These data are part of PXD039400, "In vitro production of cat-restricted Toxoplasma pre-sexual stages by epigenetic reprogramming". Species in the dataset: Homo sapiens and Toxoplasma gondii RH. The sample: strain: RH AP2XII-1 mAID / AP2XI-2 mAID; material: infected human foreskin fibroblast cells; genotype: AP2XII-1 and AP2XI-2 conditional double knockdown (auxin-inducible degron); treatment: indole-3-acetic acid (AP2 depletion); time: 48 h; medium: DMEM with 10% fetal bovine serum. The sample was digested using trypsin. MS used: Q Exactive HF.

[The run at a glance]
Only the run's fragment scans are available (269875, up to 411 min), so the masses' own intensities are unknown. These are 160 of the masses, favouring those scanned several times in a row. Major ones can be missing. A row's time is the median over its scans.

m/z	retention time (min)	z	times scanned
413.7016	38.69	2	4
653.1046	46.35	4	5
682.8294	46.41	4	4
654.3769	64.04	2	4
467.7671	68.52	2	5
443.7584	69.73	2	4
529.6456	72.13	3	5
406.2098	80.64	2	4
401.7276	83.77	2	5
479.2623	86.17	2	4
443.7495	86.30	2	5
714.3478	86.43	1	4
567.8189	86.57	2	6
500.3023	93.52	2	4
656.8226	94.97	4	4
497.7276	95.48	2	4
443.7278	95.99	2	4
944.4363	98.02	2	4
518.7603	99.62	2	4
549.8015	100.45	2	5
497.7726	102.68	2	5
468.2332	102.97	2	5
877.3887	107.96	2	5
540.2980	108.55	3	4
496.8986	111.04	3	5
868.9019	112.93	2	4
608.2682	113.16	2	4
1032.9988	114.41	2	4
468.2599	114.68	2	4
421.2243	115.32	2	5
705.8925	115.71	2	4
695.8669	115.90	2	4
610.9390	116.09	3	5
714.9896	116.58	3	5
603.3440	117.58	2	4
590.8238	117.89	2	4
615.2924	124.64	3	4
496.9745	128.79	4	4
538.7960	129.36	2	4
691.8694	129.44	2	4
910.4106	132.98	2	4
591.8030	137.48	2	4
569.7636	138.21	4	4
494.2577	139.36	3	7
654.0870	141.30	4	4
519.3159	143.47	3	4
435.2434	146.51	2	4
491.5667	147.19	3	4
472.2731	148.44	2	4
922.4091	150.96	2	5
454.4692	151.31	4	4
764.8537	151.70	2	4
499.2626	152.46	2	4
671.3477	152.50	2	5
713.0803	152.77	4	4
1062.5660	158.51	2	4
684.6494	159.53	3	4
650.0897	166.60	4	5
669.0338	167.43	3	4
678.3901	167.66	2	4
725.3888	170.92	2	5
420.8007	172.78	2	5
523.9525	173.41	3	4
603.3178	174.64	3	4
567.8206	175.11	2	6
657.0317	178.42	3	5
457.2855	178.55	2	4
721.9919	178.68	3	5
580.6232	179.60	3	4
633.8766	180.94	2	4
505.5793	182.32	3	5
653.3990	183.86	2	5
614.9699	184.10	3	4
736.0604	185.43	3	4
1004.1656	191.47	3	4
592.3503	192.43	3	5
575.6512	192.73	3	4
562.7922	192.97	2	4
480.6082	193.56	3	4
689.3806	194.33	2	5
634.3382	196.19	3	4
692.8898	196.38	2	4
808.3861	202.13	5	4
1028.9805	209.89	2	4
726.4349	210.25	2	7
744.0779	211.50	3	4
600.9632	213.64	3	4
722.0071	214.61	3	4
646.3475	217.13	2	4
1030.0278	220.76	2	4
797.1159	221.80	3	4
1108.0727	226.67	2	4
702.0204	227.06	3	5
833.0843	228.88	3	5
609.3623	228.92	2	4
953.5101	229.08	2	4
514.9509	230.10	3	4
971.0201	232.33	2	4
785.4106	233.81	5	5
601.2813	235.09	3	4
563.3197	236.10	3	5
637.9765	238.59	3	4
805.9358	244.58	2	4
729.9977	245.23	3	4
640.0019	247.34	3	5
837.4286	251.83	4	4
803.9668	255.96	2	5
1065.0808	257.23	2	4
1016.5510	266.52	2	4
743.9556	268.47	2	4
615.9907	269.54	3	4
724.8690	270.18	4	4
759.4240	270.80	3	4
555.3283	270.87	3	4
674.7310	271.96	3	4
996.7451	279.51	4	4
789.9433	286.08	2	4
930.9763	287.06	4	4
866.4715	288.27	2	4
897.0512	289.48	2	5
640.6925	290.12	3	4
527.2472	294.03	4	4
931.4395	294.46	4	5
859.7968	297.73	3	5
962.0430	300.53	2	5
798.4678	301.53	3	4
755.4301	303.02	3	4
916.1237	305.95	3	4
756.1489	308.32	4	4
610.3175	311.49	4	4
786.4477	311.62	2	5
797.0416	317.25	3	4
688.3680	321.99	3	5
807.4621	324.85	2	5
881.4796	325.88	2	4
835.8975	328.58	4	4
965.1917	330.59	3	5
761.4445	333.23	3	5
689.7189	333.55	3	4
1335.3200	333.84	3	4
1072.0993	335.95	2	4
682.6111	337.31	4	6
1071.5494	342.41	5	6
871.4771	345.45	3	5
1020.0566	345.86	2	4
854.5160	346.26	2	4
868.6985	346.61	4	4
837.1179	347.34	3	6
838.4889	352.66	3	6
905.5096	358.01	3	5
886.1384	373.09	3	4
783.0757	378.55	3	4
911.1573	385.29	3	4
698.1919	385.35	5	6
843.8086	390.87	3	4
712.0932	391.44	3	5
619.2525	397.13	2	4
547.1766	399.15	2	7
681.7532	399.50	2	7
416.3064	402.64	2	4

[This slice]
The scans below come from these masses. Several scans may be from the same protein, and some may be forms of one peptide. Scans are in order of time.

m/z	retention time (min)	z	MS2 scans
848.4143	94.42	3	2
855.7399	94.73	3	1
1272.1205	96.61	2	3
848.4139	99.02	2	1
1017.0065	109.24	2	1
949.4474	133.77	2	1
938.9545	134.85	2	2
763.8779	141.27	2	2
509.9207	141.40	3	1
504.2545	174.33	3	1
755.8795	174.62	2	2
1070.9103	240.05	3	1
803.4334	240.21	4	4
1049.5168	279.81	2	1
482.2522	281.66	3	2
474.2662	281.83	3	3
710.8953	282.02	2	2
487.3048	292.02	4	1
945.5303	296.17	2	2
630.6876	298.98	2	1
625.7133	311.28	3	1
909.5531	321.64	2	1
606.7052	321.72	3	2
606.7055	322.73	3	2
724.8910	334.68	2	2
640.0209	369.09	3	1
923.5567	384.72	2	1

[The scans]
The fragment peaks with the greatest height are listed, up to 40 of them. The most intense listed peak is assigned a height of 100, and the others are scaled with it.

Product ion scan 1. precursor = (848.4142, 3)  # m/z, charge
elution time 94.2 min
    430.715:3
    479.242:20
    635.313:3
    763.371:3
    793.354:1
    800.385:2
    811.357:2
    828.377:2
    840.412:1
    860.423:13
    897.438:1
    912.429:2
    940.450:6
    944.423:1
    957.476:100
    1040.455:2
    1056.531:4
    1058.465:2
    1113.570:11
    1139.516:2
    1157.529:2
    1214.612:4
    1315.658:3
Suggested sequence: GNIDEEGITEVATTGVPPQTQSSGR, 90%
Labelled peaks:
957.476	y(9)
479.242	y(9)(2+)
860.423	y(8)
1113.570	y(11)
940.450	y(9)-17
1214.612	y(12)
430.715	y(8)(2+)
1315.658	y(13)
763.371	y(7)
635.313	y(6)
828.377	b(8)
1040.455	b(10)-18
1157.529	b(11)
1139.516	b(11)-18
1058.465	b(10)
800.385	a(8)

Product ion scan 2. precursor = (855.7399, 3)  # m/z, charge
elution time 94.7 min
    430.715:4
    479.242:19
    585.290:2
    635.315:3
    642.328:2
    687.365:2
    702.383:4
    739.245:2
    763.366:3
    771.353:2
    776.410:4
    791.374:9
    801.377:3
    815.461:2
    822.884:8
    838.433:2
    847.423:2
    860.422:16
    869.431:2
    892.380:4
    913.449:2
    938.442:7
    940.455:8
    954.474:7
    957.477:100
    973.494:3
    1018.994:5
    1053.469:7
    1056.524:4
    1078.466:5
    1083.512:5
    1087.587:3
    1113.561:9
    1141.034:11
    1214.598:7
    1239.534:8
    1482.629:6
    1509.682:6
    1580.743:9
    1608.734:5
Relative to scan 1, this peptide measures about 21.98 Da heavier. The peaks in common include scan 1's y(6), y(7), y(8), y(8)(2+), y(9), y(9)(2+), y(11) and y(12).
Suggested sequence: GNIDEEGITEVATTGVPPQTQSSGR plus a sodium ion in place of a proton (+21.982 Da), site not determined, 90%
Labelled peaks:
957.477	y(9)
479.242	y(9)(2+)
860.422	y(8)
1141.034	y(22)(2+)
1113.561	y(11)
1580.743	a(16)
940.455	y(9)-17
954.474	y(19)(2+)
1214.598	y(12)
1509.682	b(15)
1608.734	b(16)
1083.512	y(21)(2+)
1018.994	y(20)(2+)
1056.524	y(10)
430.715	y(8)(2+)
635.315	y(6)
763.366	y(7)
869.431	y(17)(2+)

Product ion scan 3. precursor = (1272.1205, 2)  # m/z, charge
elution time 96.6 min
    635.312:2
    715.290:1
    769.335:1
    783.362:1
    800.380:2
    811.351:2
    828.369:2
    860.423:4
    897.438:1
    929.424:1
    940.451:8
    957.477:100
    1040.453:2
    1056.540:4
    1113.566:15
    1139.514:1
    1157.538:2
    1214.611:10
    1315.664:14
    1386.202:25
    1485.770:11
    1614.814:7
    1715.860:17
The same neutral mass as scan 1, at another charge, but 2 min later. Shared peaks include scan 1's b(8), b(11), y(6), y(8), y(9), y(11), y(12) and y(13).
Suggested sequence: GNIDEEGITEVATTGVPPQTQSSGR, 99%
Labelled peaks:
957.477	y(9)
1715.860	y(17)
1113.566	y(11)
1315.664	y(13)
1485.770	y(15)
1214.611	y(12)
940.451	y(9)-17
1614.814	y(16)
1056.540	y(10)
860.423	y(8)
1040.453	b(10)-18
828.369	b(8)
811.351	b(8)-17
1157.538	b(11)
800.380	a(8)
635.312	y(6)
929.424	b(9)
1139.514	b(11)-18
715.290	b(7)

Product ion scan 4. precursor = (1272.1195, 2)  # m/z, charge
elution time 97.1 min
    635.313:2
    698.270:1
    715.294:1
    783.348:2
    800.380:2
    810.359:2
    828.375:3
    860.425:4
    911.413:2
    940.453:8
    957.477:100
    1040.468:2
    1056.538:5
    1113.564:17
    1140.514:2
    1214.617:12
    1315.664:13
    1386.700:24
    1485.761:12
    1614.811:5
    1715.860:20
Same precursor as scan 3. Shared peaks include that scan's y(9), y(10), y(11), y(12), y(13), y(15), y(16) and y(17).
Suggested sequence: GNIDEEGITEVATTGVPPQTQSSGR, 99%
Labelled peaks:
957.477	y(9)
1386.700	y(14)
1715.860	y(17)
1113.564	y(11)
1315.664	y(13)
1485.761	y(15)
1214.617	y(12)
940.453	y(9)-17
1614.811	y(16)
1056.538	y(10)
860.425	y(8)
828.375	b(8)
800.380	a(8)
810.359	b(8)-18
635.313	y(6)
911.413	b(9)-18
1140.514	b(11)-17
715.294	b(7)
698.270	b(7)-17

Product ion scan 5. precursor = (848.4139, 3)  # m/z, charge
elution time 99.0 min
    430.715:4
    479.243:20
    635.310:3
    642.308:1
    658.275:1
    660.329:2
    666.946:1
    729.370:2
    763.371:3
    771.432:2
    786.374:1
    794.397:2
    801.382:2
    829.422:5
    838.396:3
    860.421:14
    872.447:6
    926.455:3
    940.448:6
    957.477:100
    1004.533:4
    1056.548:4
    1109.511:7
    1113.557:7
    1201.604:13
Same precursor as scan 1, but 5 min later. Recurring here: that scan's y(6), y(7), y(8), y(8)(2+), y(9), y(9)(2+) and y(11).
Suggested sequence: GNIDEEGITEVATTGVPPQTQSSGR, 90%
Labelled peaks:
957.477	y(9)
479.243	y(9)(2+)
860.421	y(8)
1113.557	y(11)
940.448	y(9)-17
1056.548	y(10)
430.715	y(8)(2+)
763.371	y(7)
635.310	y(6)
658.275	b(6)

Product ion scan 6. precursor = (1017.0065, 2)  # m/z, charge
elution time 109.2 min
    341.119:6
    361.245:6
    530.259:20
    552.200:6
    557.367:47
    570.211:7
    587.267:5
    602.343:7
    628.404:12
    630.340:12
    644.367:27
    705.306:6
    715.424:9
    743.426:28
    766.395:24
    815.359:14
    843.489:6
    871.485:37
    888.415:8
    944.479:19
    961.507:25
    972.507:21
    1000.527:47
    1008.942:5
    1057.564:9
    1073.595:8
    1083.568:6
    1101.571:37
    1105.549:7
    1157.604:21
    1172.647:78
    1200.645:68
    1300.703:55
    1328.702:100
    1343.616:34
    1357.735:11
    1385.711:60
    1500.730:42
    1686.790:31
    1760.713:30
Suggested sequence: RTMQLLQETVQGN(deam)GETQV, 98%
Labelled peaks:
1328.702	b(11)
1172.647	a(10)
1200.645	b(10)
1385.711	b(12)
1300.703	a(11)
1000.527	b(8)
871.485	b(7)
1101.571	b(9)
743.426	b(6)
815.359	y(8)-18
630.340	b(5)
1357.735	a(12)
602.343	a(5)
705.306	y(7)
843.489	a(7)
1083.568	b(9)-18

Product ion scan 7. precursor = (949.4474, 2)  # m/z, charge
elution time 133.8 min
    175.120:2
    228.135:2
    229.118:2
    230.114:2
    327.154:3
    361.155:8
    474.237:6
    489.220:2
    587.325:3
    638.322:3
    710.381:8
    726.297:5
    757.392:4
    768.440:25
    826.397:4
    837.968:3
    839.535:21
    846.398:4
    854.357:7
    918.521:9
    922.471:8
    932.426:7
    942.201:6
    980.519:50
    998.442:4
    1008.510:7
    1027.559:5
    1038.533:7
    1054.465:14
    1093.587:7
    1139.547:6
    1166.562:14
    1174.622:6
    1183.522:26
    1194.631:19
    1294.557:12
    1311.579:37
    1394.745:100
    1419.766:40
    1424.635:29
Suggested sequence: TMQLLQETVQGNGETQV plus a sodium ion in place of a proton (+21.982 Da), site not determined, 40%
Labelled peaks:
1311.579	y(12)
1424.635	y(13)
1183.522	y(11)
1054.465	y(10)
1294.557	y(12)-17
361.155	b(3)
854.357	y(8)
474.237	b(4)
726.297	y(7)
826.397	b(7)-18
587.325	b(5)
228.135	y(2)-18
229.118	y(2)-17

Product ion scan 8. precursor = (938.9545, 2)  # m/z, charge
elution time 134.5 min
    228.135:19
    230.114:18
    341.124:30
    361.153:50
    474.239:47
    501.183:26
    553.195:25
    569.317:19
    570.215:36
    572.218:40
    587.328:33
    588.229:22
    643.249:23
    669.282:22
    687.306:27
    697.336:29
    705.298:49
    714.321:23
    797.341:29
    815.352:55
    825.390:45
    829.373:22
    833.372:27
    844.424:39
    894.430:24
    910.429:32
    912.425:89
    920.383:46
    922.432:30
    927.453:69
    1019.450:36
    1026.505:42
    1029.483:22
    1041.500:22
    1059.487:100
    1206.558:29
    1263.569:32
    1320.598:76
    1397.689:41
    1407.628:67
Compared with scan 6, this peptide measures about 156.10 Da lighter. Recurring here: scan 6's y(7). Shifted by that mass: that scan's b(5) to 474.239 (b(4) here), b(6) to 587.328 (b(5) here), b(8) to 844.424 (b(7) here).
Suggested sequence: TMQLLQETVQGN(deam)GETQV, 85%
Labelled peaks:
927.453	b(8)-18
815.352	y(8)-18
361.153	b(3)
705.298	y(7)
474.239	b(4)
844.424	b(7)
587.328	b(5)
687.306	y(7)-18
833.372	y(8)
569.317	b(5)-18
228.135	y(2)-18

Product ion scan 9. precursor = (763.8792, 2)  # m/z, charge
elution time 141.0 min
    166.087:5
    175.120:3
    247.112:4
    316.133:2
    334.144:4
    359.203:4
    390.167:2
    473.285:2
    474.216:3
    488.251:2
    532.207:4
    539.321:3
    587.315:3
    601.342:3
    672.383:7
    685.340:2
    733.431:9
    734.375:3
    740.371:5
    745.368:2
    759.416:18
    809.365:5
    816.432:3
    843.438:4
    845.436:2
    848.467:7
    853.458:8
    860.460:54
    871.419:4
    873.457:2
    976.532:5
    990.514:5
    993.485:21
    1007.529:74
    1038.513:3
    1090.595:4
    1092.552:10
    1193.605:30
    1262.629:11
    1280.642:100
Suggested sequence: VM(ox)SWFTSAQNAIR, 99%
Labelled peaks:
1280.642	y(11)
1007.529	y(9)
860.460	y(8)
1193.605	y(10)
759.416	y(7)
1262.629	y(11)-18
672.383	y(6)
247.112	b(2)
843.438	y(8)-17
334.144	b(3)
175.120	y(1)
601.342	y(5)
473.285	y(4)
316.133	b(3)-18

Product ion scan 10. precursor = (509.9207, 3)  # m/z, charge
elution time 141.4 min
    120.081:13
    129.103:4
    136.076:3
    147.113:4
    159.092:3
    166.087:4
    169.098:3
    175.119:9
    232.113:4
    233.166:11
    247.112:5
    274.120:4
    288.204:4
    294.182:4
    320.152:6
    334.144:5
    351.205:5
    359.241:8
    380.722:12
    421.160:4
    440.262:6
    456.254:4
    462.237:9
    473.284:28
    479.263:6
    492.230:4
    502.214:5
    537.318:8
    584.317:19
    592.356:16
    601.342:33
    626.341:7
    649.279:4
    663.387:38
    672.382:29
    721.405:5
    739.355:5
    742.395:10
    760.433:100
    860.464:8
Suggested sequence: VM(ox)SWFTSAQNAIR picked at isotope +1, 99%
Labelled peaks:
601.342	y(5)
672.382	y(6)
473.284	y(4)
584.317	y(5)-17
120.081	imm F
175.119	y(1)
860.464	y(8)
359.241	y(3)
334.144	b(3)
247.112	b(2)
502.214	b(4)-18
288.204	y(2)
649.279	b(5)-18
456.254	y(4)-17
274.120	internal SW
159.092	imm W

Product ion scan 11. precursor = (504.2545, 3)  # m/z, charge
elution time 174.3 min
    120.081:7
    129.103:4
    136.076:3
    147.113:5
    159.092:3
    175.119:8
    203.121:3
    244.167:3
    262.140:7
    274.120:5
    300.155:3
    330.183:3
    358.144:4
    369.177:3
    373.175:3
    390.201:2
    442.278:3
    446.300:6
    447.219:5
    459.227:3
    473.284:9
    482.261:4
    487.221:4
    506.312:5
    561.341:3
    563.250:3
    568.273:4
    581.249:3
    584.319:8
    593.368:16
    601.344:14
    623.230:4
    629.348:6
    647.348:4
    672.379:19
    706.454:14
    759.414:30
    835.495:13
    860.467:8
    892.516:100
Relative to scan 9, the neutral mass is about 16.00 Da lighter. Recurring here: scan 9's y(1), y(4), y(5), y(6), y(7) and y(8).
Suggested sequence: VMSWFTSAQNAIR, 99%
Labelled peaks:
759.414	y(7)
672.379	y(6)
601.344	y(5)
473.284	y(4)
175.119	y(1)
584.319	y(5)-17
860.467	y(8)
120.081	imm F
159.092	imm W
203.121	a(2)
Probable co-eluting peptide: IGELFSLVK [z=2] - y(1) 147.113, b(3) 300.155, y(4) 446.300, y(5) 593.368, y(6) 706.454, y(7) 835.495, y(8) 892.516

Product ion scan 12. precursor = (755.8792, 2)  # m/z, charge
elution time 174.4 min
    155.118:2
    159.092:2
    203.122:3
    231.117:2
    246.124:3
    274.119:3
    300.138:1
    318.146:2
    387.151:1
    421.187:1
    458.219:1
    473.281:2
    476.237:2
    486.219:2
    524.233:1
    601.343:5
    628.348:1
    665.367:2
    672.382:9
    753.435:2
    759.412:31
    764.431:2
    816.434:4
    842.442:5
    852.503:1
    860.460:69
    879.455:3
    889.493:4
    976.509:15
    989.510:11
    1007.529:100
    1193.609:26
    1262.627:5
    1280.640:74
Same neutral mass as scan 11, in a different charge state and at about the same time. Recurring here: that scan's y(4), y(5), y(6), y(7) and y(8).
Suggested sequence: VMSWFTSAQNAIR, 99%
Labelled peaks:
1007.529	y(9)
1280.640	y(11)
860.460	y(8)
759.412	y(7)
1193.609	y(10)
989.510	y(9)-18
672.382	y(6)
1262.627	y(11)-18
842.442	y(8)-18
601.343	y(5)
203.122	a(2)
274.119	internal SW
246.124	internal SW-28
231.117	b(2)
318.146	b(3)
159.092	imm W
486.219	b(4)-18
473.281	y(4)
300.138	b(3)-18
421.187	internal SWF

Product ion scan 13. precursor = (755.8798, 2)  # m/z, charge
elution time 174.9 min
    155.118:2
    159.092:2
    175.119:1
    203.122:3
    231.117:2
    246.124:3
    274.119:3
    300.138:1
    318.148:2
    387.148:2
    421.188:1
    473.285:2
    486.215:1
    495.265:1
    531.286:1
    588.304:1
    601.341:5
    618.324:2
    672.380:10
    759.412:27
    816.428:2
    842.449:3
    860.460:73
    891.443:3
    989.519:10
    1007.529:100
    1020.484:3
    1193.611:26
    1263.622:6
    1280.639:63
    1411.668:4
The same precursor as scan 12. The peaks in common include scan 12's y(4), y(5), y(6), y(7), y(8), y(9), y(10) and y(11).
Suggested sequence: VMSWFTSAQNAIR, 99%
Labelled peaks:
1007.529	y(9)
860.460	y(8)
1280.639	y(11)
759.412	y(7)
1193.611	y(10)
672.380	y(6)
989.519	y(9)-18
1263.622	y(11)-17
601.341	y(5)
1411.668	y(12)
203.122	a(2)
274.119	internal SW
842.449	y(8)-18
246.124	internal SW-28
231.117	b(2)
473.285	y(4)
318.148	b(3)
159.092	imm W
421.188	internal SWF
300.138	b(3)-18
486.215	b(4)-18
175.119	y(1)
588.304	y(10)-18(2+)
495.265	y(9)-18(2+)

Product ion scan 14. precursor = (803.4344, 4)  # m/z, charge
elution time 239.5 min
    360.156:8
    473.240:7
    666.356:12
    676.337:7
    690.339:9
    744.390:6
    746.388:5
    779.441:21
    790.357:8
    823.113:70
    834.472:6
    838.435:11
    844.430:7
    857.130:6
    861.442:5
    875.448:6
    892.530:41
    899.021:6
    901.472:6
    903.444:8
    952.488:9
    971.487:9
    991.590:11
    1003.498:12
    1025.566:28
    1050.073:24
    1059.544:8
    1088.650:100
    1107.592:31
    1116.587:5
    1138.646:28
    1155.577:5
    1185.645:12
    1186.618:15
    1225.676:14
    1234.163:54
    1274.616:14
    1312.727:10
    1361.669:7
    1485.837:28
Suggested sequence: LPFDLGTPGVDSSEKLEISHPVILYQTVR, 90%
Labelled peaks:
1088.650	y(9)
823.113	y(22)(3+)
1234.163	y(22)(2+)
892.530	y(7)
1107.592	y(19)(2+)
1050.073	y(18)(2+)
779.441	y(6)
666.356	y(5)
1185.645	y(21)(2+)
991.590	y(8)
1312.727	y(11)
360.156	internal PFD
473.240	b(4)
834.472	y(14)(2+)
744.390	b(7)

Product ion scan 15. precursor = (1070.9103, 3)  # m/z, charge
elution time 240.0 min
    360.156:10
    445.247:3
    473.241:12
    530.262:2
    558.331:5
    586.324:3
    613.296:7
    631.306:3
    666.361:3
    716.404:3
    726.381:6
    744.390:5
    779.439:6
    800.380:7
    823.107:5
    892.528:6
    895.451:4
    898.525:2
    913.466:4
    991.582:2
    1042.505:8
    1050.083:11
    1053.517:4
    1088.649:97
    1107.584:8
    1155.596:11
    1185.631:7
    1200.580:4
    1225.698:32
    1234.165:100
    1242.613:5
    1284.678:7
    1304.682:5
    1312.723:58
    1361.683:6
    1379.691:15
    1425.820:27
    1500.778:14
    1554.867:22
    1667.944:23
Same neutral mass as scan 14, at another charge. Recurring here: scan 14's y(7), y(8), y(9), y(11), y(18)(2+), y(19)(2+), y(21)(2+) and y(22)(2+).
Suggested sequence: LPFDLGTPGVDSSEKLEISHPVILYQTVR, 99%
Labelled peaks:
1234.165	y(22)(2+)
1088.649	y(9)
1312.723	y(11)
1225.698	y(10)
1425.820	y(12)
1667.944	y(14)
1554.867	y(13)
1500.778	y(27)(2+)
473.241	b(4)
1050.083	y(18)(2+)
360.156	internal PFD
1107.584	y(19)(2+)
1284.678	y(23)(2+)
1185.631	y(21)(2+)
892.528	y(7)
779.439	y(6)
726.381	b(7)-18
1304.682	y(24)-17(2+)
558.331	a(5)
744.390	b(7)
1053.517	b(20)-17(2+)
666.361	y(5)
631.306	internal PFDLGT
586.324	b(5)
445.247	a(4)
991.582	y(8)
898.525	y(15)(2+)
530.262	internal PFDLG

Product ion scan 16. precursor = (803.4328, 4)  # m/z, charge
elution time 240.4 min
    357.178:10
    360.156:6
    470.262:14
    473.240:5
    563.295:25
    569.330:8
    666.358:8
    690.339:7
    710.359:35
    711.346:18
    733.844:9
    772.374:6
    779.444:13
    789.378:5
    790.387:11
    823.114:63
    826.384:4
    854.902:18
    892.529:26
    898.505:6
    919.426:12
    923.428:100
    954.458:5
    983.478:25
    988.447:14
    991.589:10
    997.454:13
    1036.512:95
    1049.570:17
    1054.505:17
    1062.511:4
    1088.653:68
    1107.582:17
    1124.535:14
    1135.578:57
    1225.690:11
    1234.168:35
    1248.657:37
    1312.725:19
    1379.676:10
Same precursor as scan 14. Shared peaks include scan 14's y(6), y(7), y(8), y(9), y(11), y(19)(2+), y(22)(2+) and y(22)(3+).
Suggested sequence: LPFDLGTPGVDSSEKLEISHPVILYQTVR, 90%
Labelled peaks:
1088.653	y(9)
823.114	y(22)(3+)
1234.168	y(22)(2+)
892.529	y(7)
1312.725	y(11)
1107.582	y(19)(2+)
779.444	y(6)
1225.690	y(10)
991.589	y(8)
666.358	y(5)
360.156	internal PFD
772.374	b(15)(2+)
473.240	b(4)
Probable co-eluting peptide: DLQLVLPDYFPER [z=2] - b(3) 357.178, b(4) 470.262, b(5) 569.330, y(5) 711.346, y(7) 923.428, y(8) 1036.512, y(9) 1135.578, y(10) 1248.657

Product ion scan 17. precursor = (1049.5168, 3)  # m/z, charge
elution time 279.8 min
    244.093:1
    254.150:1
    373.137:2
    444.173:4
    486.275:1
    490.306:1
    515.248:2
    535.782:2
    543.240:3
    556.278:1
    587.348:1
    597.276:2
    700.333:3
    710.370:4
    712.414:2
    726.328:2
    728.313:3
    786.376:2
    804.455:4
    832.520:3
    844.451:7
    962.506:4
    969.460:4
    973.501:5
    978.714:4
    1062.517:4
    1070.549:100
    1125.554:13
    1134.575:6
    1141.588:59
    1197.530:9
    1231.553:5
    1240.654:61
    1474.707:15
Suggested sequence: NEEAVGQSELASLASSMTVTAPEGEALEVAR, 90%
Labelled peaks:
1070.549	y(10)
1141.588	y(11)
1197.530	b(12)-18
844.451	y(8)
973.501	y(9)
444.173	b(4)
543.240	b(5)
728.313	b(7)
535.782	y(10)(2+)
373.137	b(3)
515.248	a(5)
587.348	y(5)
244.093	b(2)

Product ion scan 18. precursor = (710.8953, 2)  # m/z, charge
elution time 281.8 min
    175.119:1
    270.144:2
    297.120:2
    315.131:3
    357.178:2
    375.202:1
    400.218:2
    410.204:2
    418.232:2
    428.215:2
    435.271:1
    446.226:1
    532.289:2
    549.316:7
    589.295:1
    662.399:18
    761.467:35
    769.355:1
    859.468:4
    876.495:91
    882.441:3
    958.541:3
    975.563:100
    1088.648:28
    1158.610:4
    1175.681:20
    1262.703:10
Suggested sequence: ASSSLVDVINFLR, 99%
Labelled peaks:
975.563	y(8)
876.495	y(7)
761.467	y(6)
1088.648	y(9)
1175.681	y(10)
662.399	y(5)
1262.703	y(11)
549.316	y(4)
859.468	y(7)-17
958.541	y(8)-17
315.131	b(4)-18
532.289	y(4)-17
428.215	b(5)-18
418.232	a(5)
435.271	y(3)
446.226	b(5)
375.202	internal INF
175.119	y(1)

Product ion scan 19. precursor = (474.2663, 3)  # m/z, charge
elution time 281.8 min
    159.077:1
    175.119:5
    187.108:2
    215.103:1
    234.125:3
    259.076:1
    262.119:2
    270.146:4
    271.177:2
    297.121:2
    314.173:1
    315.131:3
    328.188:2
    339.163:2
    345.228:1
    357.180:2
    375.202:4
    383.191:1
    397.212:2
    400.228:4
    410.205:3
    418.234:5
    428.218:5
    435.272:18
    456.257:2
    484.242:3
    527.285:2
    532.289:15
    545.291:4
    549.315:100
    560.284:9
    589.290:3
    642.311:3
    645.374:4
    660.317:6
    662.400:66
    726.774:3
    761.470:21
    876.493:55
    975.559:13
Same neutral mass as scan 18, in a different charge state and at about the same time. The peaks in common include that scan's y(1), y(3), y(4), y(5), y(6), y(7) and y(8).
Suggested sequence: ASSSLVDVINFLR, 99%
Labelled peaks:
549.315	y(4)
662.400	y(5)
876.493	y(7)
761.470	y(6)
435.272	y(3)
532.289	y(4)-17
975.559	y(8)
660.317	b(7)
175.119	y(1)
428.218	b(5)-18
645.374	y(5)-17
375.202	internal INF
545.291	b(6)
642.311	b(7)-18
315.131	b(4)-18
234.125	internal NF-28
328.188	internal LVD
271.177	y(2)-17
527.285	b(6)-18
262.119	internal NF
187.108	internal VD-28
159.077	b(2)
314.173	internal VDV
215.103	internal VD

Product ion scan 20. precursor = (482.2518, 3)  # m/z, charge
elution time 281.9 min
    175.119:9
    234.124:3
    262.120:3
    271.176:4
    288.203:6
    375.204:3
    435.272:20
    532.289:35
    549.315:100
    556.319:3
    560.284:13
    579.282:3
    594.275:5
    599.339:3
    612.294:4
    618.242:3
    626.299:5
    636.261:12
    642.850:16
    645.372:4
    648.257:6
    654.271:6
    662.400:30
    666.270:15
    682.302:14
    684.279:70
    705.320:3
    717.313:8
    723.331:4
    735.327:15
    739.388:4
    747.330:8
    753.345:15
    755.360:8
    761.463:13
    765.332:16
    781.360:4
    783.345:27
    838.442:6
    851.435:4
Compared with scan 19, this peptide measures about 23.96 Da heavier. Recurring here: scan 19's y(1), y(3), y(4), y(5) and y(6). Shifted by that mass: that scan's b(7) to 684.279.
Suggested sequence: ASSSLVDVINFLR + an aluminium ion in place of three protons (+23.958 Da) (site open), 90%
Labelled peaks:
549.315	y(4)
684.279	b(7)
532.289	y(4)-17
662.400	y(5)
783.345	b(8)
435.272	y(3)
765.332	b(8)-18
666.270	b(7)-18
761.463	y(6)
175.119	y(1)
288.203	y(2)
645.372	y(5)-17
271.176	y(2)-17
234.124	internal NF-28
262.120	internal NF
375.204	internal INF

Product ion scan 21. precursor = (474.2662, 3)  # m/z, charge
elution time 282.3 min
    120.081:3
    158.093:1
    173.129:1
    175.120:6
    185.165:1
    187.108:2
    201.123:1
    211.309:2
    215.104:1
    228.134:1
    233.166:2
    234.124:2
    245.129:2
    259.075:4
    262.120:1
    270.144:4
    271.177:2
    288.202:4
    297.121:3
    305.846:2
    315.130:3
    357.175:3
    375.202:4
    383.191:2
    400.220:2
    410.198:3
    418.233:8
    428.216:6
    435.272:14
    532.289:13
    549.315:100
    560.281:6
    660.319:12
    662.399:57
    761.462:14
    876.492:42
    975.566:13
Same precursor as scan 19. Recurring here: that scan's b(7), y(1), y(3), y(4), y(5), y(6), y(7) and y(8).
Suggested sequence: ASSSLVDVINFLR, 99%
Labelled peaks:
549.315	y(4)
662.399	y(5)
876.492	y(7)
435.272	y(3)
761.462	y(6)
532.289	y(4)-17
975.566	y(8)
660.319	b(7)
428.216	b(5)-18
175.120	y(1)
375.202	internal INF
288.202	y(2)
315.130	b(4)-18
120.081	imm F
271.177	y(2)-17
234.124	internal NF-28
187.108	internal VD-28
173.129	internal SL-28
215.104	internal VD
158.093	y(1)-17
262.120	internal NF
201.123	internal SL
228.134	internal IN

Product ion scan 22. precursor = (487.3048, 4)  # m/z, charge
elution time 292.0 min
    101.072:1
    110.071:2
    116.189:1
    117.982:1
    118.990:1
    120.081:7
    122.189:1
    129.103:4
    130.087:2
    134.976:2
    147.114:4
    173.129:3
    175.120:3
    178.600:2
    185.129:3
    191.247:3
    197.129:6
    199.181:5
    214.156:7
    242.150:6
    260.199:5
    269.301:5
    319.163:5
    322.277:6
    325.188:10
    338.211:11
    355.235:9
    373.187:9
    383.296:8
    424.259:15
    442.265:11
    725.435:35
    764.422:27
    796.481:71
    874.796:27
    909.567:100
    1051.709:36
Suggested sequence: LGATVQLIQLLAALHTRK, 90%
Labelled peaks:
909.567	y(8)
796.481	b(8)
725.435	y(6)
424.259	b(5)-18
442.265	b(5)
325.188	b(4)-18
355.235	internal QLI
214.156	a(3)
242.150	b(3)
147.114	y(1)
129.103	y(1)-18
185.129	internal LA
130.087	y(1)-17
110.071	imm H
101.072	imm Q

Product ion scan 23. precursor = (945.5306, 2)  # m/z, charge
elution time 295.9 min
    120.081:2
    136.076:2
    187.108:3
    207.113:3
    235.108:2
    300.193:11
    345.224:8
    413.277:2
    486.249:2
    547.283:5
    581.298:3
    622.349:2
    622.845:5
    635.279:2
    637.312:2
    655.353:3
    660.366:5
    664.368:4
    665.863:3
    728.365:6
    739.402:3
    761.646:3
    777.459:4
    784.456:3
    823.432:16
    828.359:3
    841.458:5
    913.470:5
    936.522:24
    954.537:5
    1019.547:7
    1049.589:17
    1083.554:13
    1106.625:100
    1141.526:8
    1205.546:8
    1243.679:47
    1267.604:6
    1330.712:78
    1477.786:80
Suggested sequence: SVLLFSHGLLYLSDLGR, 99%
Labelled peaks:
1106.625	y(10)
1477.786	y(13)
1330.712	y(12)
1243.679	y(11)
936.522	y(8)
1049.589	y(9)
823.432	y(7)
300.193	b(3)
345.224	y(3)
547.283	y(5)
841.458	b(8)
954.537	b(9)
660.366	y(6)
739.402	y(13)(2+)
665.863	y(12)(2+)
187.108	b(2)
207.113	internal FS-28
413.277	b(4)
622.349	y(11)(2+)
120.081	imm F
136.076	imm Y
235.108	internal FS

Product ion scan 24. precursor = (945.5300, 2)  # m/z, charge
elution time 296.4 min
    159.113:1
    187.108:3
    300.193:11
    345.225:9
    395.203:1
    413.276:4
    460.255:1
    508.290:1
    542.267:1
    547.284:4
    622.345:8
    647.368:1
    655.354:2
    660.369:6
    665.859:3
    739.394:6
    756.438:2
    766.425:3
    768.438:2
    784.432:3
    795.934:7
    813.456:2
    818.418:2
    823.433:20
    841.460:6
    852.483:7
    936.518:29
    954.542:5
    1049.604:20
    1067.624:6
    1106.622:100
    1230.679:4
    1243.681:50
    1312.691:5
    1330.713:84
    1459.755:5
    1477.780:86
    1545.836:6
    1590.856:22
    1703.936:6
Same precursor as scan 23. The peaks in common include scan 23's y(9), y(10), y(11), y(11)(2+), y(12), y(12)(2+), y(13) and y(13)(2+).
Suggested sequence: SVLLFSHGLLYLSDLGR, 99%
Labelled peaks:
1106.622	y(10)
1477.780	y(13)
1330.713	y(12)
1243.681	y(11)
936.518	y(8)
1590.856	y(14)
1049.604	y(9)
823.433	y(7)
300.193	b(3)
345.225	y(3)
622.345	y(11)(2+)
795.934	y(14)(2+)
852.483	y(15)(2+)
660.369	y(6)
1703.936	y(15)
1545.836	b(14)
841.460	b(8)
739.394	y(13)(2+)
1067.624	b(10)
1312.691	y(12)-18
1459.755	y(13)-18
954.542	b(9)
1230.679	b(11)
547.284	y(5)
413.276	b(4)
187.108	b(2)
784.432	b(7)
665.859	y(12)(2+)
766.425	b(7)-18
756.438	a(7)
159.113	a(2)
460.255	y(4)
395.203	internal SHGL

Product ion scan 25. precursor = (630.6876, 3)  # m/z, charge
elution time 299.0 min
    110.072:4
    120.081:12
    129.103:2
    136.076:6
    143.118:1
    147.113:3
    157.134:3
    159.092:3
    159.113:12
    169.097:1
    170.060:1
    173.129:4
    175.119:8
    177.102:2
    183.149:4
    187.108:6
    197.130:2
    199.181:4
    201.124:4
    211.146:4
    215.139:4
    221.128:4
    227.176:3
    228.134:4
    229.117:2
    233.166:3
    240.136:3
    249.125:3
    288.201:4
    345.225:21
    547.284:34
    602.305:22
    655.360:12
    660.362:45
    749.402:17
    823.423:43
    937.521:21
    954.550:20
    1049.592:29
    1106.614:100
The same neutral mass as scan 24, at another charge, but 3 min later. Recurring here: that scan's b(2), b(9), y(3), y(5), y(6), y(7), y(9) and y(10).
Suggested sequence: SVLLFSHGLLYLSDLGR, 99%
Labelled peaks:
1106.614	y(10)
660.362	y(6)
823.423	y(7)
547.284	y(5)
1049.592	y(9)
345.225	y(3)
954.550	b(9)
120.081	imm F
159.113	a(2)
175.119	y(1)
136.076	imm Y
187.108	b(2)
199.181	internal LL-28
173.129	internal LS-28
110.072	imm H
201.124	internal LS
227.176	internal LL
229.117	internal DL
169.097	b(2)-18

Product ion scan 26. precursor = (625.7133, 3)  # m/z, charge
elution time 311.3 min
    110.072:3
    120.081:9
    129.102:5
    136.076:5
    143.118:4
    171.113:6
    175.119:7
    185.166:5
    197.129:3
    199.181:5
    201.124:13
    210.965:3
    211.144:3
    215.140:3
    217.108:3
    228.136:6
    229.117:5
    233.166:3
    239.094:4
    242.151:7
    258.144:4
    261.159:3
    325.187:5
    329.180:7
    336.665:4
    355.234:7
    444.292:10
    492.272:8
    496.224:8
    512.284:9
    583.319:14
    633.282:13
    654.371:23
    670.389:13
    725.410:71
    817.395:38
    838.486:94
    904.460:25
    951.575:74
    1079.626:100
Against scan 22, the neutral mass is about 71.07 Da lighter. Recurring here: scan 22's b(3). Shifted by that mass: scan 22's y(6) to 654.371 (y(5) here), y(8) to 838.486 (y(7) here).
Suggested sequence: LGATVQLIQLLAALH(cam)TR, 70%
Labelled peaks:
1079.626	y(9)
838.486	y(7)
951.575	y(8)
725.410	y(6)
654.371	y(5)
201.124	internal TV
355.234	internal QLI
242.151	b(3)
175.119	y(1)
329.180	internal TVQ
228.136	internal VQ
171.113	b(2)
325.187	b(4)-18
143.118	a(2)
110.072	imm H

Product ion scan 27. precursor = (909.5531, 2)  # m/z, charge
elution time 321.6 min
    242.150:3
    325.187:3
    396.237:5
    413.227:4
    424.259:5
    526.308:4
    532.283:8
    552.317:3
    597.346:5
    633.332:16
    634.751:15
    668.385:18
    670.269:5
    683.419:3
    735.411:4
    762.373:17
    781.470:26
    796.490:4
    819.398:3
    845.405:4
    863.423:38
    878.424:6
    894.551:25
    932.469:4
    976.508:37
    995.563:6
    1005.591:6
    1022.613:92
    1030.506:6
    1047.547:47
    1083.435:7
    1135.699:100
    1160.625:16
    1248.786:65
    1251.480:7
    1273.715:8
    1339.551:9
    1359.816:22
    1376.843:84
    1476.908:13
Against scan 22, this peptide measures about 128.10 Da lighter. The peaks in common include that scan's b(3) and b(8). Moved by the same mass: scan 22's y(6) to 597.346 (y(5) here), y(8) to 781.470 (y(7) here).
Suggested sequence: LGATVQLIQLLAALHTR, 99%
Labelled peaks:
1135.699	y(10)
1022.613	y(9)
1376.843	y(12)
1248.786	y(11)
781.470	y(7)
894.551	y(8)
1359.816	y(12)-17
668.385	y(6)
1005.591	y(9)-17
424.259	b(5)-18
597.346	y(5)
796.490	b(8)
526.308	y(4)
413.227	y(3)
325.187	b(4)-18
683.419	b(7)
242.150	b(3)
552.317	b(6)-18

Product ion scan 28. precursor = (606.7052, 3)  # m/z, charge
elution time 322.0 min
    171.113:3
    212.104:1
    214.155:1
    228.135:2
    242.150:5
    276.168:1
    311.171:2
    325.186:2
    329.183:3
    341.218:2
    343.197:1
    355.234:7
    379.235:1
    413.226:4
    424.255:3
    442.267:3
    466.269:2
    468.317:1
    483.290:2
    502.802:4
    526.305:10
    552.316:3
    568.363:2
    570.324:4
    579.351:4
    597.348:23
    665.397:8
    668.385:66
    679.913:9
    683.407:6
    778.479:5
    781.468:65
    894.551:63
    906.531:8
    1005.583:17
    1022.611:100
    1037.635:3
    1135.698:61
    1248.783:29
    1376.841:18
Same neutral mass as scan 27, at another charge and at about the same time. Recurring here: that scan's y(5), y(6), y(7), y(8), y(9), y(10), y(11) and y(12).
Suggested sequence: LGATVQLIQLLAALHTR, 99%
Labelled peaks:
1022.611	y(9)
668.385	y(6)
781.468	y(7)
894.551	y(8)
1135.698	y(10)
1248.783	y(11)
597.348	y(5)
1376.841	y(12)
1005.583	y(9)-17
526.305	y(4)
679.913	y(12)-18(2+)
665.397	b(7)-18
355.234	internal QLI
683.407	b(7)
778.479	b(8)-18
242.150	b(3)
413.226	y(3)
570.324	b(6)
502.802	y(9)-18(2+)
1037.635	b(10)
171.113	b(2)
329.183	internal TVQ
552.316	b(6)-18
442.267	b(5)
424.255	b(5)-18
325.186	b(4)-18
228.135	internal VQ
341.218	internal VQL
311.171	internal TVQ-18
483.290	internal QLIQ
214.155	a(3)
276.168	y(2)
343.197	b(4)
468.317	internal LIQL

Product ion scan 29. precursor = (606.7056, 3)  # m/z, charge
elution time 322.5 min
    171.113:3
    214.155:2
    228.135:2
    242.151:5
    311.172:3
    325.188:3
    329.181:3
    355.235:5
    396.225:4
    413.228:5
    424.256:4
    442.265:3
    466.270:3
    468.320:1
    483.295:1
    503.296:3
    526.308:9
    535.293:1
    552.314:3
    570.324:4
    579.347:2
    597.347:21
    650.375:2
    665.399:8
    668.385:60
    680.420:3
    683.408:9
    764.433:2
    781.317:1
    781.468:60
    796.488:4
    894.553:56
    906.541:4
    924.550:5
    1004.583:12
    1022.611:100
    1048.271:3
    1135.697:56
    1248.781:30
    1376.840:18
Same precursor as scan 28. Recurring here: that scan's y(5), y(6), y(7), y(8), y(9), y(10), y(11) and y(12).
Suggested sequence: LGATVQLIQLLAALHTR, 99%
Labelled peaks:
1022.611	y(9)
781.468	y(7)
668.385	y(6)
894.553	y(8)
1135.697	y(10)
1248.781	y(11)
597.347	y(5)
1376.840	y(12)
526.308	y(4)
683.408	b(7)
665.399	b(7)-18
355.235	internal QLI
413.228	y(3)
924.550	b(9)
242.151	b(3)
570.324	b(6)
906.541	b(9)-18
796.488	b(8)
424.256	b(5)-18
329.181	internal TVQ
325.188	b(4)-18
311.172	internal TVQ-18
442.265	b(5)
552.314	b(6)-18
171.113	b(2)
503.296	y(9)-17(2+)
228.135	internal VQ
214.155	a(3)
650.375	y(6)-18
483.295	internal QLIQ
468.320	internal LIQL

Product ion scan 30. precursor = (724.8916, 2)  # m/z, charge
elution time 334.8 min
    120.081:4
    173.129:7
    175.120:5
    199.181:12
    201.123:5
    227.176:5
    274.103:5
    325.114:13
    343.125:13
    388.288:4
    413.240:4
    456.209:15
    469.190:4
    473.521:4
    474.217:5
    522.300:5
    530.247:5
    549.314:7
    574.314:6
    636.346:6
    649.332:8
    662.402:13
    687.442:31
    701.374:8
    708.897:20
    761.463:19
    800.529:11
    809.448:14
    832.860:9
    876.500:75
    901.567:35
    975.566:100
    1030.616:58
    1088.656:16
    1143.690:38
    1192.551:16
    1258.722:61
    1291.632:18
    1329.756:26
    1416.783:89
Suggested sequence: (fo)-ASSSLVDVINFLR, 45%; alternatively AS(fo)SSLVDVINFLR, 20%; alternatively ASS(fo)SLVDVINFLR, 20%
Labelled peaks, assuming the first:
975.566	y(8)
876.500	y(7)
761.463	y(6)
1088.656	y(9)
456.209	b(5)-18
343.125	b(4)-18
662.402	y(5)
549.314	y(4)
274.103	b(3)
474.217	b(5)
175.120	y(1)
120.081	imm F

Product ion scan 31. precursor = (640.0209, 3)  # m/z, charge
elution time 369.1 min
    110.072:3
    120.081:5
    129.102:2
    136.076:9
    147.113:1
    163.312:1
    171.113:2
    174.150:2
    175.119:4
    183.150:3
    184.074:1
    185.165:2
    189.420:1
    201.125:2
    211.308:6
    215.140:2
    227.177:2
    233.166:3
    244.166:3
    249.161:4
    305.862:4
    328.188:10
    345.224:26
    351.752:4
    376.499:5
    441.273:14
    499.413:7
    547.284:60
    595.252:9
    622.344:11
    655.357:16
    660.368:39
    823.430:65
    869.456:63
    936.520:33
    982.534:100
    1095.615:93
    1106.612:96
Against scan 23, this peptide measures about 27.99 Da heavier. Recurring here: that scan's y(3), y(5), y(6), y(7), y(8), y(10) and y(11)(2+). Shifted by that mass: that scan's b(3) to 328.188, b(4) to 441.273, b(8) to 869.456, b(9) to 982.534.
Suggested sequence: (fo)-SVLLFSHGLLYLSDLGR, 65%; alternatively S(fo)VLLFSHGLLYLSDLGR, 20%
Labelled peaks, assuming the first:
982.534	b(9)
1106.612	y(10)
1095.615	b(10)
823.430	y(7)
869.456	b(8)
547.284	y(5)
660.368	y(6)
936.520	y(8)
345.224	y(3)
441.273	b(4)
622.344	y(11)(2+)
328.188	b(3)
136.076	imm Y
120.081	imm F
175.119	y(1)
110.072	imm H
227.177	internal LL
171.113	internal GL
201.125	internal LS

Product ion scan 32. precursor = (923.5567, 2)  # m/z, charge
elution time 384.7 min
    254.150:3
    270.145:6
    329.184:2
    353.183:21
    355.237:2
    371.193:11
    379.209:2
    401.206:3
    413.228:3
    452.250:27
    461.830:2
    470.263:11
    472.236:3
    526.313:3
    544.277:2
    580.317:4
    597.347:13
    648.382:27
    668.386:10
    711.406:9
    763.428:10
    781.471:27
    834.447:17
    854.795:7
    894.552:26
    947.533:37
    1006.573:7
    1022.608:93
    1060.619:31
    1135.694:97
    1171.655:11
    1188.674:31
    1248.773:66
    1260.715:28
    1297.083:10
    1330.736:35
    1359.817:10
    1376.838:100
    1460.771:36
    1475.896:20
Relative to scan 29, this peptide measures about 28.00 Da heavier. The peaks in common include scan 29's y(5), y(6), y(7), y(8), y(9), y(10), y(11) and y(12). Moved by the same mass: that scan's b(5) to 470.263, b(7) to 711.406.
Suggested sequence: (fo)-LGATVQLIQLLAALHTR, 85%
Labelled peaks:
1376.838	y(12)
1135.694	y(10)
1022.608	y(9)
1248.773	y(11)
452.250	b(5)-18
781.471	y(7)
894.552	y(8)
353.183	b(4)-18
1475.896	y(13)
597.347	y(5)
371.193	b(4)
470.263	b(5)
1359.817	y(12)-17
668.386	y(6)
711.406	b(7)
270.145	b(3)
580.317	b(6)-18
526.313	y(4)
413.228	y(3)
355.237	internal QLI
329.184	internal TVQ

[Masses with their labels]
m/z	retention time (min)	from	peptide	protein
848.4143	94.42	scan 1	GNIDEEGITEVATTGVPPQTQSSGR	cAMP-dependent protein kinase (Q1JSD9)
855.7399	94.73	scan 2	GNIDEEGITEVATTGVPPQTQSSGR plus a sodium ion in place of a proton (+21.982 Da), site not determined	cAMP-dependent protein kinase (Q1JSD9)
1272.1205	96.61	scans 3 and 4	GNIDEEGITEVATTGVPPQTQSSGR	cAMP-dependent protein kinase (Q1JSD9)
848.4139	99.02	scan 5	GNIDEEGITEVATTGVPPQTQSSGR	cAMP-dependent protein kinase (Q1JSD9)
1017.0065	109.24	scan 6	RTMQLLQETVQGN(deam)GETQV	a variant or close relative of cAMP-dependent protein kinase (Q1JSD9)
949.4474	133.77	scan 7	TMQLLQETVQGNGETQV, carrying a sodium ion in place of a proton (+21.982 Da) at an undetermined site (only a guess)	a variant or close relative of cAMP-dependent protein kinase (Q1JSD9), if the peptide is right
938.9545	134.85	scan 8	TMQLLQETVQGN(deam)GETQV	a variant or close relative of cAMP-dependent protein kinase (Q1JSD9)
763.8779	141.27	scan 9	VM(ox)SWFTSAQNAIR	cAMP-dependent protein kinase (Q1JSD9)
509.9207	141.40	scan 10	VM(ox)SWFTSAQNAIR picked at isotope +1	cAMP-dependent protein kinase (Q1JSD9)
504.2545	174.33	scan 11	VMSWFTSAQNAIR	cAMP-dependent protein kinase (Q1JSD9)
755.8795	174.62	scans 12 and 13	VMSWFTSAQNAIR	cAMP-dependent protein kinase (Q1JSD9)
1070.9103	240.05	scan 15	LPFDLGTPGVDSSEKLEISHPVILYQTVR	a variant or close relative of cAMP-dependent protein kinase (Q1JSD9)
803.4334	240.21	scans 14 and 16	LPFDLGTPGVDSSEKLEISHPVILYQTVR	a variant or close relative of cAMP-dependent protein kinase (Q1JSD9)
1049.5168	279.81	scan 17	NEEAVGQSELASLASSMTVTAPEGEALEVAR	a variant or close relative of cAMP-dependent protein kinase (Q1JSD9)
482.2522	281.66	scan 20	ASSSLVDVINFLR + an aluminium ion in place of three protons (+23.958 Da) (site open)	a variant or close relative of cAMP-dependent protein kinase (Q1JSD9)
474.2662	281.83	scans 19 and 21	ASSSLVDVINFLR	a variant or close relative of cAMP-dependent protein kinase (Q1JSD9)
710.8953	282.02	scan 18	ASSSLVDVINFLR	a variant or close relative of cAMP-dependent protein kinase (Q1JSD9)
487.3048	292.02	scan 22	LGATVQLIQLLAALHTRK	a variant or close relative of cAMP-dependent protein kinase (Q1JSD9)
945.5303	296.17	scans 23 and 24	SVLLFSHGLLYLSDLGR	a variant or close relative of cAMP-dependent protein kinase (Q1JSD9)
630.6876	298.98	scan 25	SVLLFSHGLLYLSDLGR	a variant or close relative of cAMP-dependent protein kinase (Q1JSD9)
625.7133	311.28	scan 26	LGATVQLIQLLAALH(cam)TR (uncertain)	a variant or close relative of cAMP-dependent protein kinase (Q1JSD9), if the peptide is right
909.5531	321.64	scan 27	LGATVQLIQLLAALHTR	a variant or close relative of cAMP-dependent protein kinase (Q1JSD9)
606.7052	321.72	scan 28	LGATVQLIQLLAALHTR	a variant or close relative of cAMP-dependent protein kinase (Q1JSD9)
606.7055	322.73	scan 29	LGATVQLIQLLAALHTR	a variant or close relative of cAMP-dependent protein kinase (Q1JSD9)
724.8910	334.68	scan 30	(fo)-ASSSLVDVINFLR (site uncertain)	a variant or close relative of cAMP-dependent protein kinase (Q1JSD9)
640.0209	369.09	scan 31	(fo)-SVLLFSHGLLYLSDLGR (site uncertain)	a variant or close relative of cAMP-dependent protein kinase (Q1JSD9)
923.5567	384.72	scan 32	(fo)-LGATVQLIQLLAALHTR	a variant or close relative of cAMP-dependent protein kinase (Q1JSD9)

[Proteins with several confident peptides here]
- Scans 1, 2, 3, 4, 5, 6, 8, 9, 10, 11, 12, 13, 14, 15, 16, 17, 18, 19, 20, 21, 22, 23, 24, 25, 27, 28, 29, 30, 31 and 32: 10 peptides of cAMP-dependent protein kinase (TGRH88_021190, Q1JSD9, Toxoplasma gondii) or of its close relatives. Scans 7 and 26 may belong here too.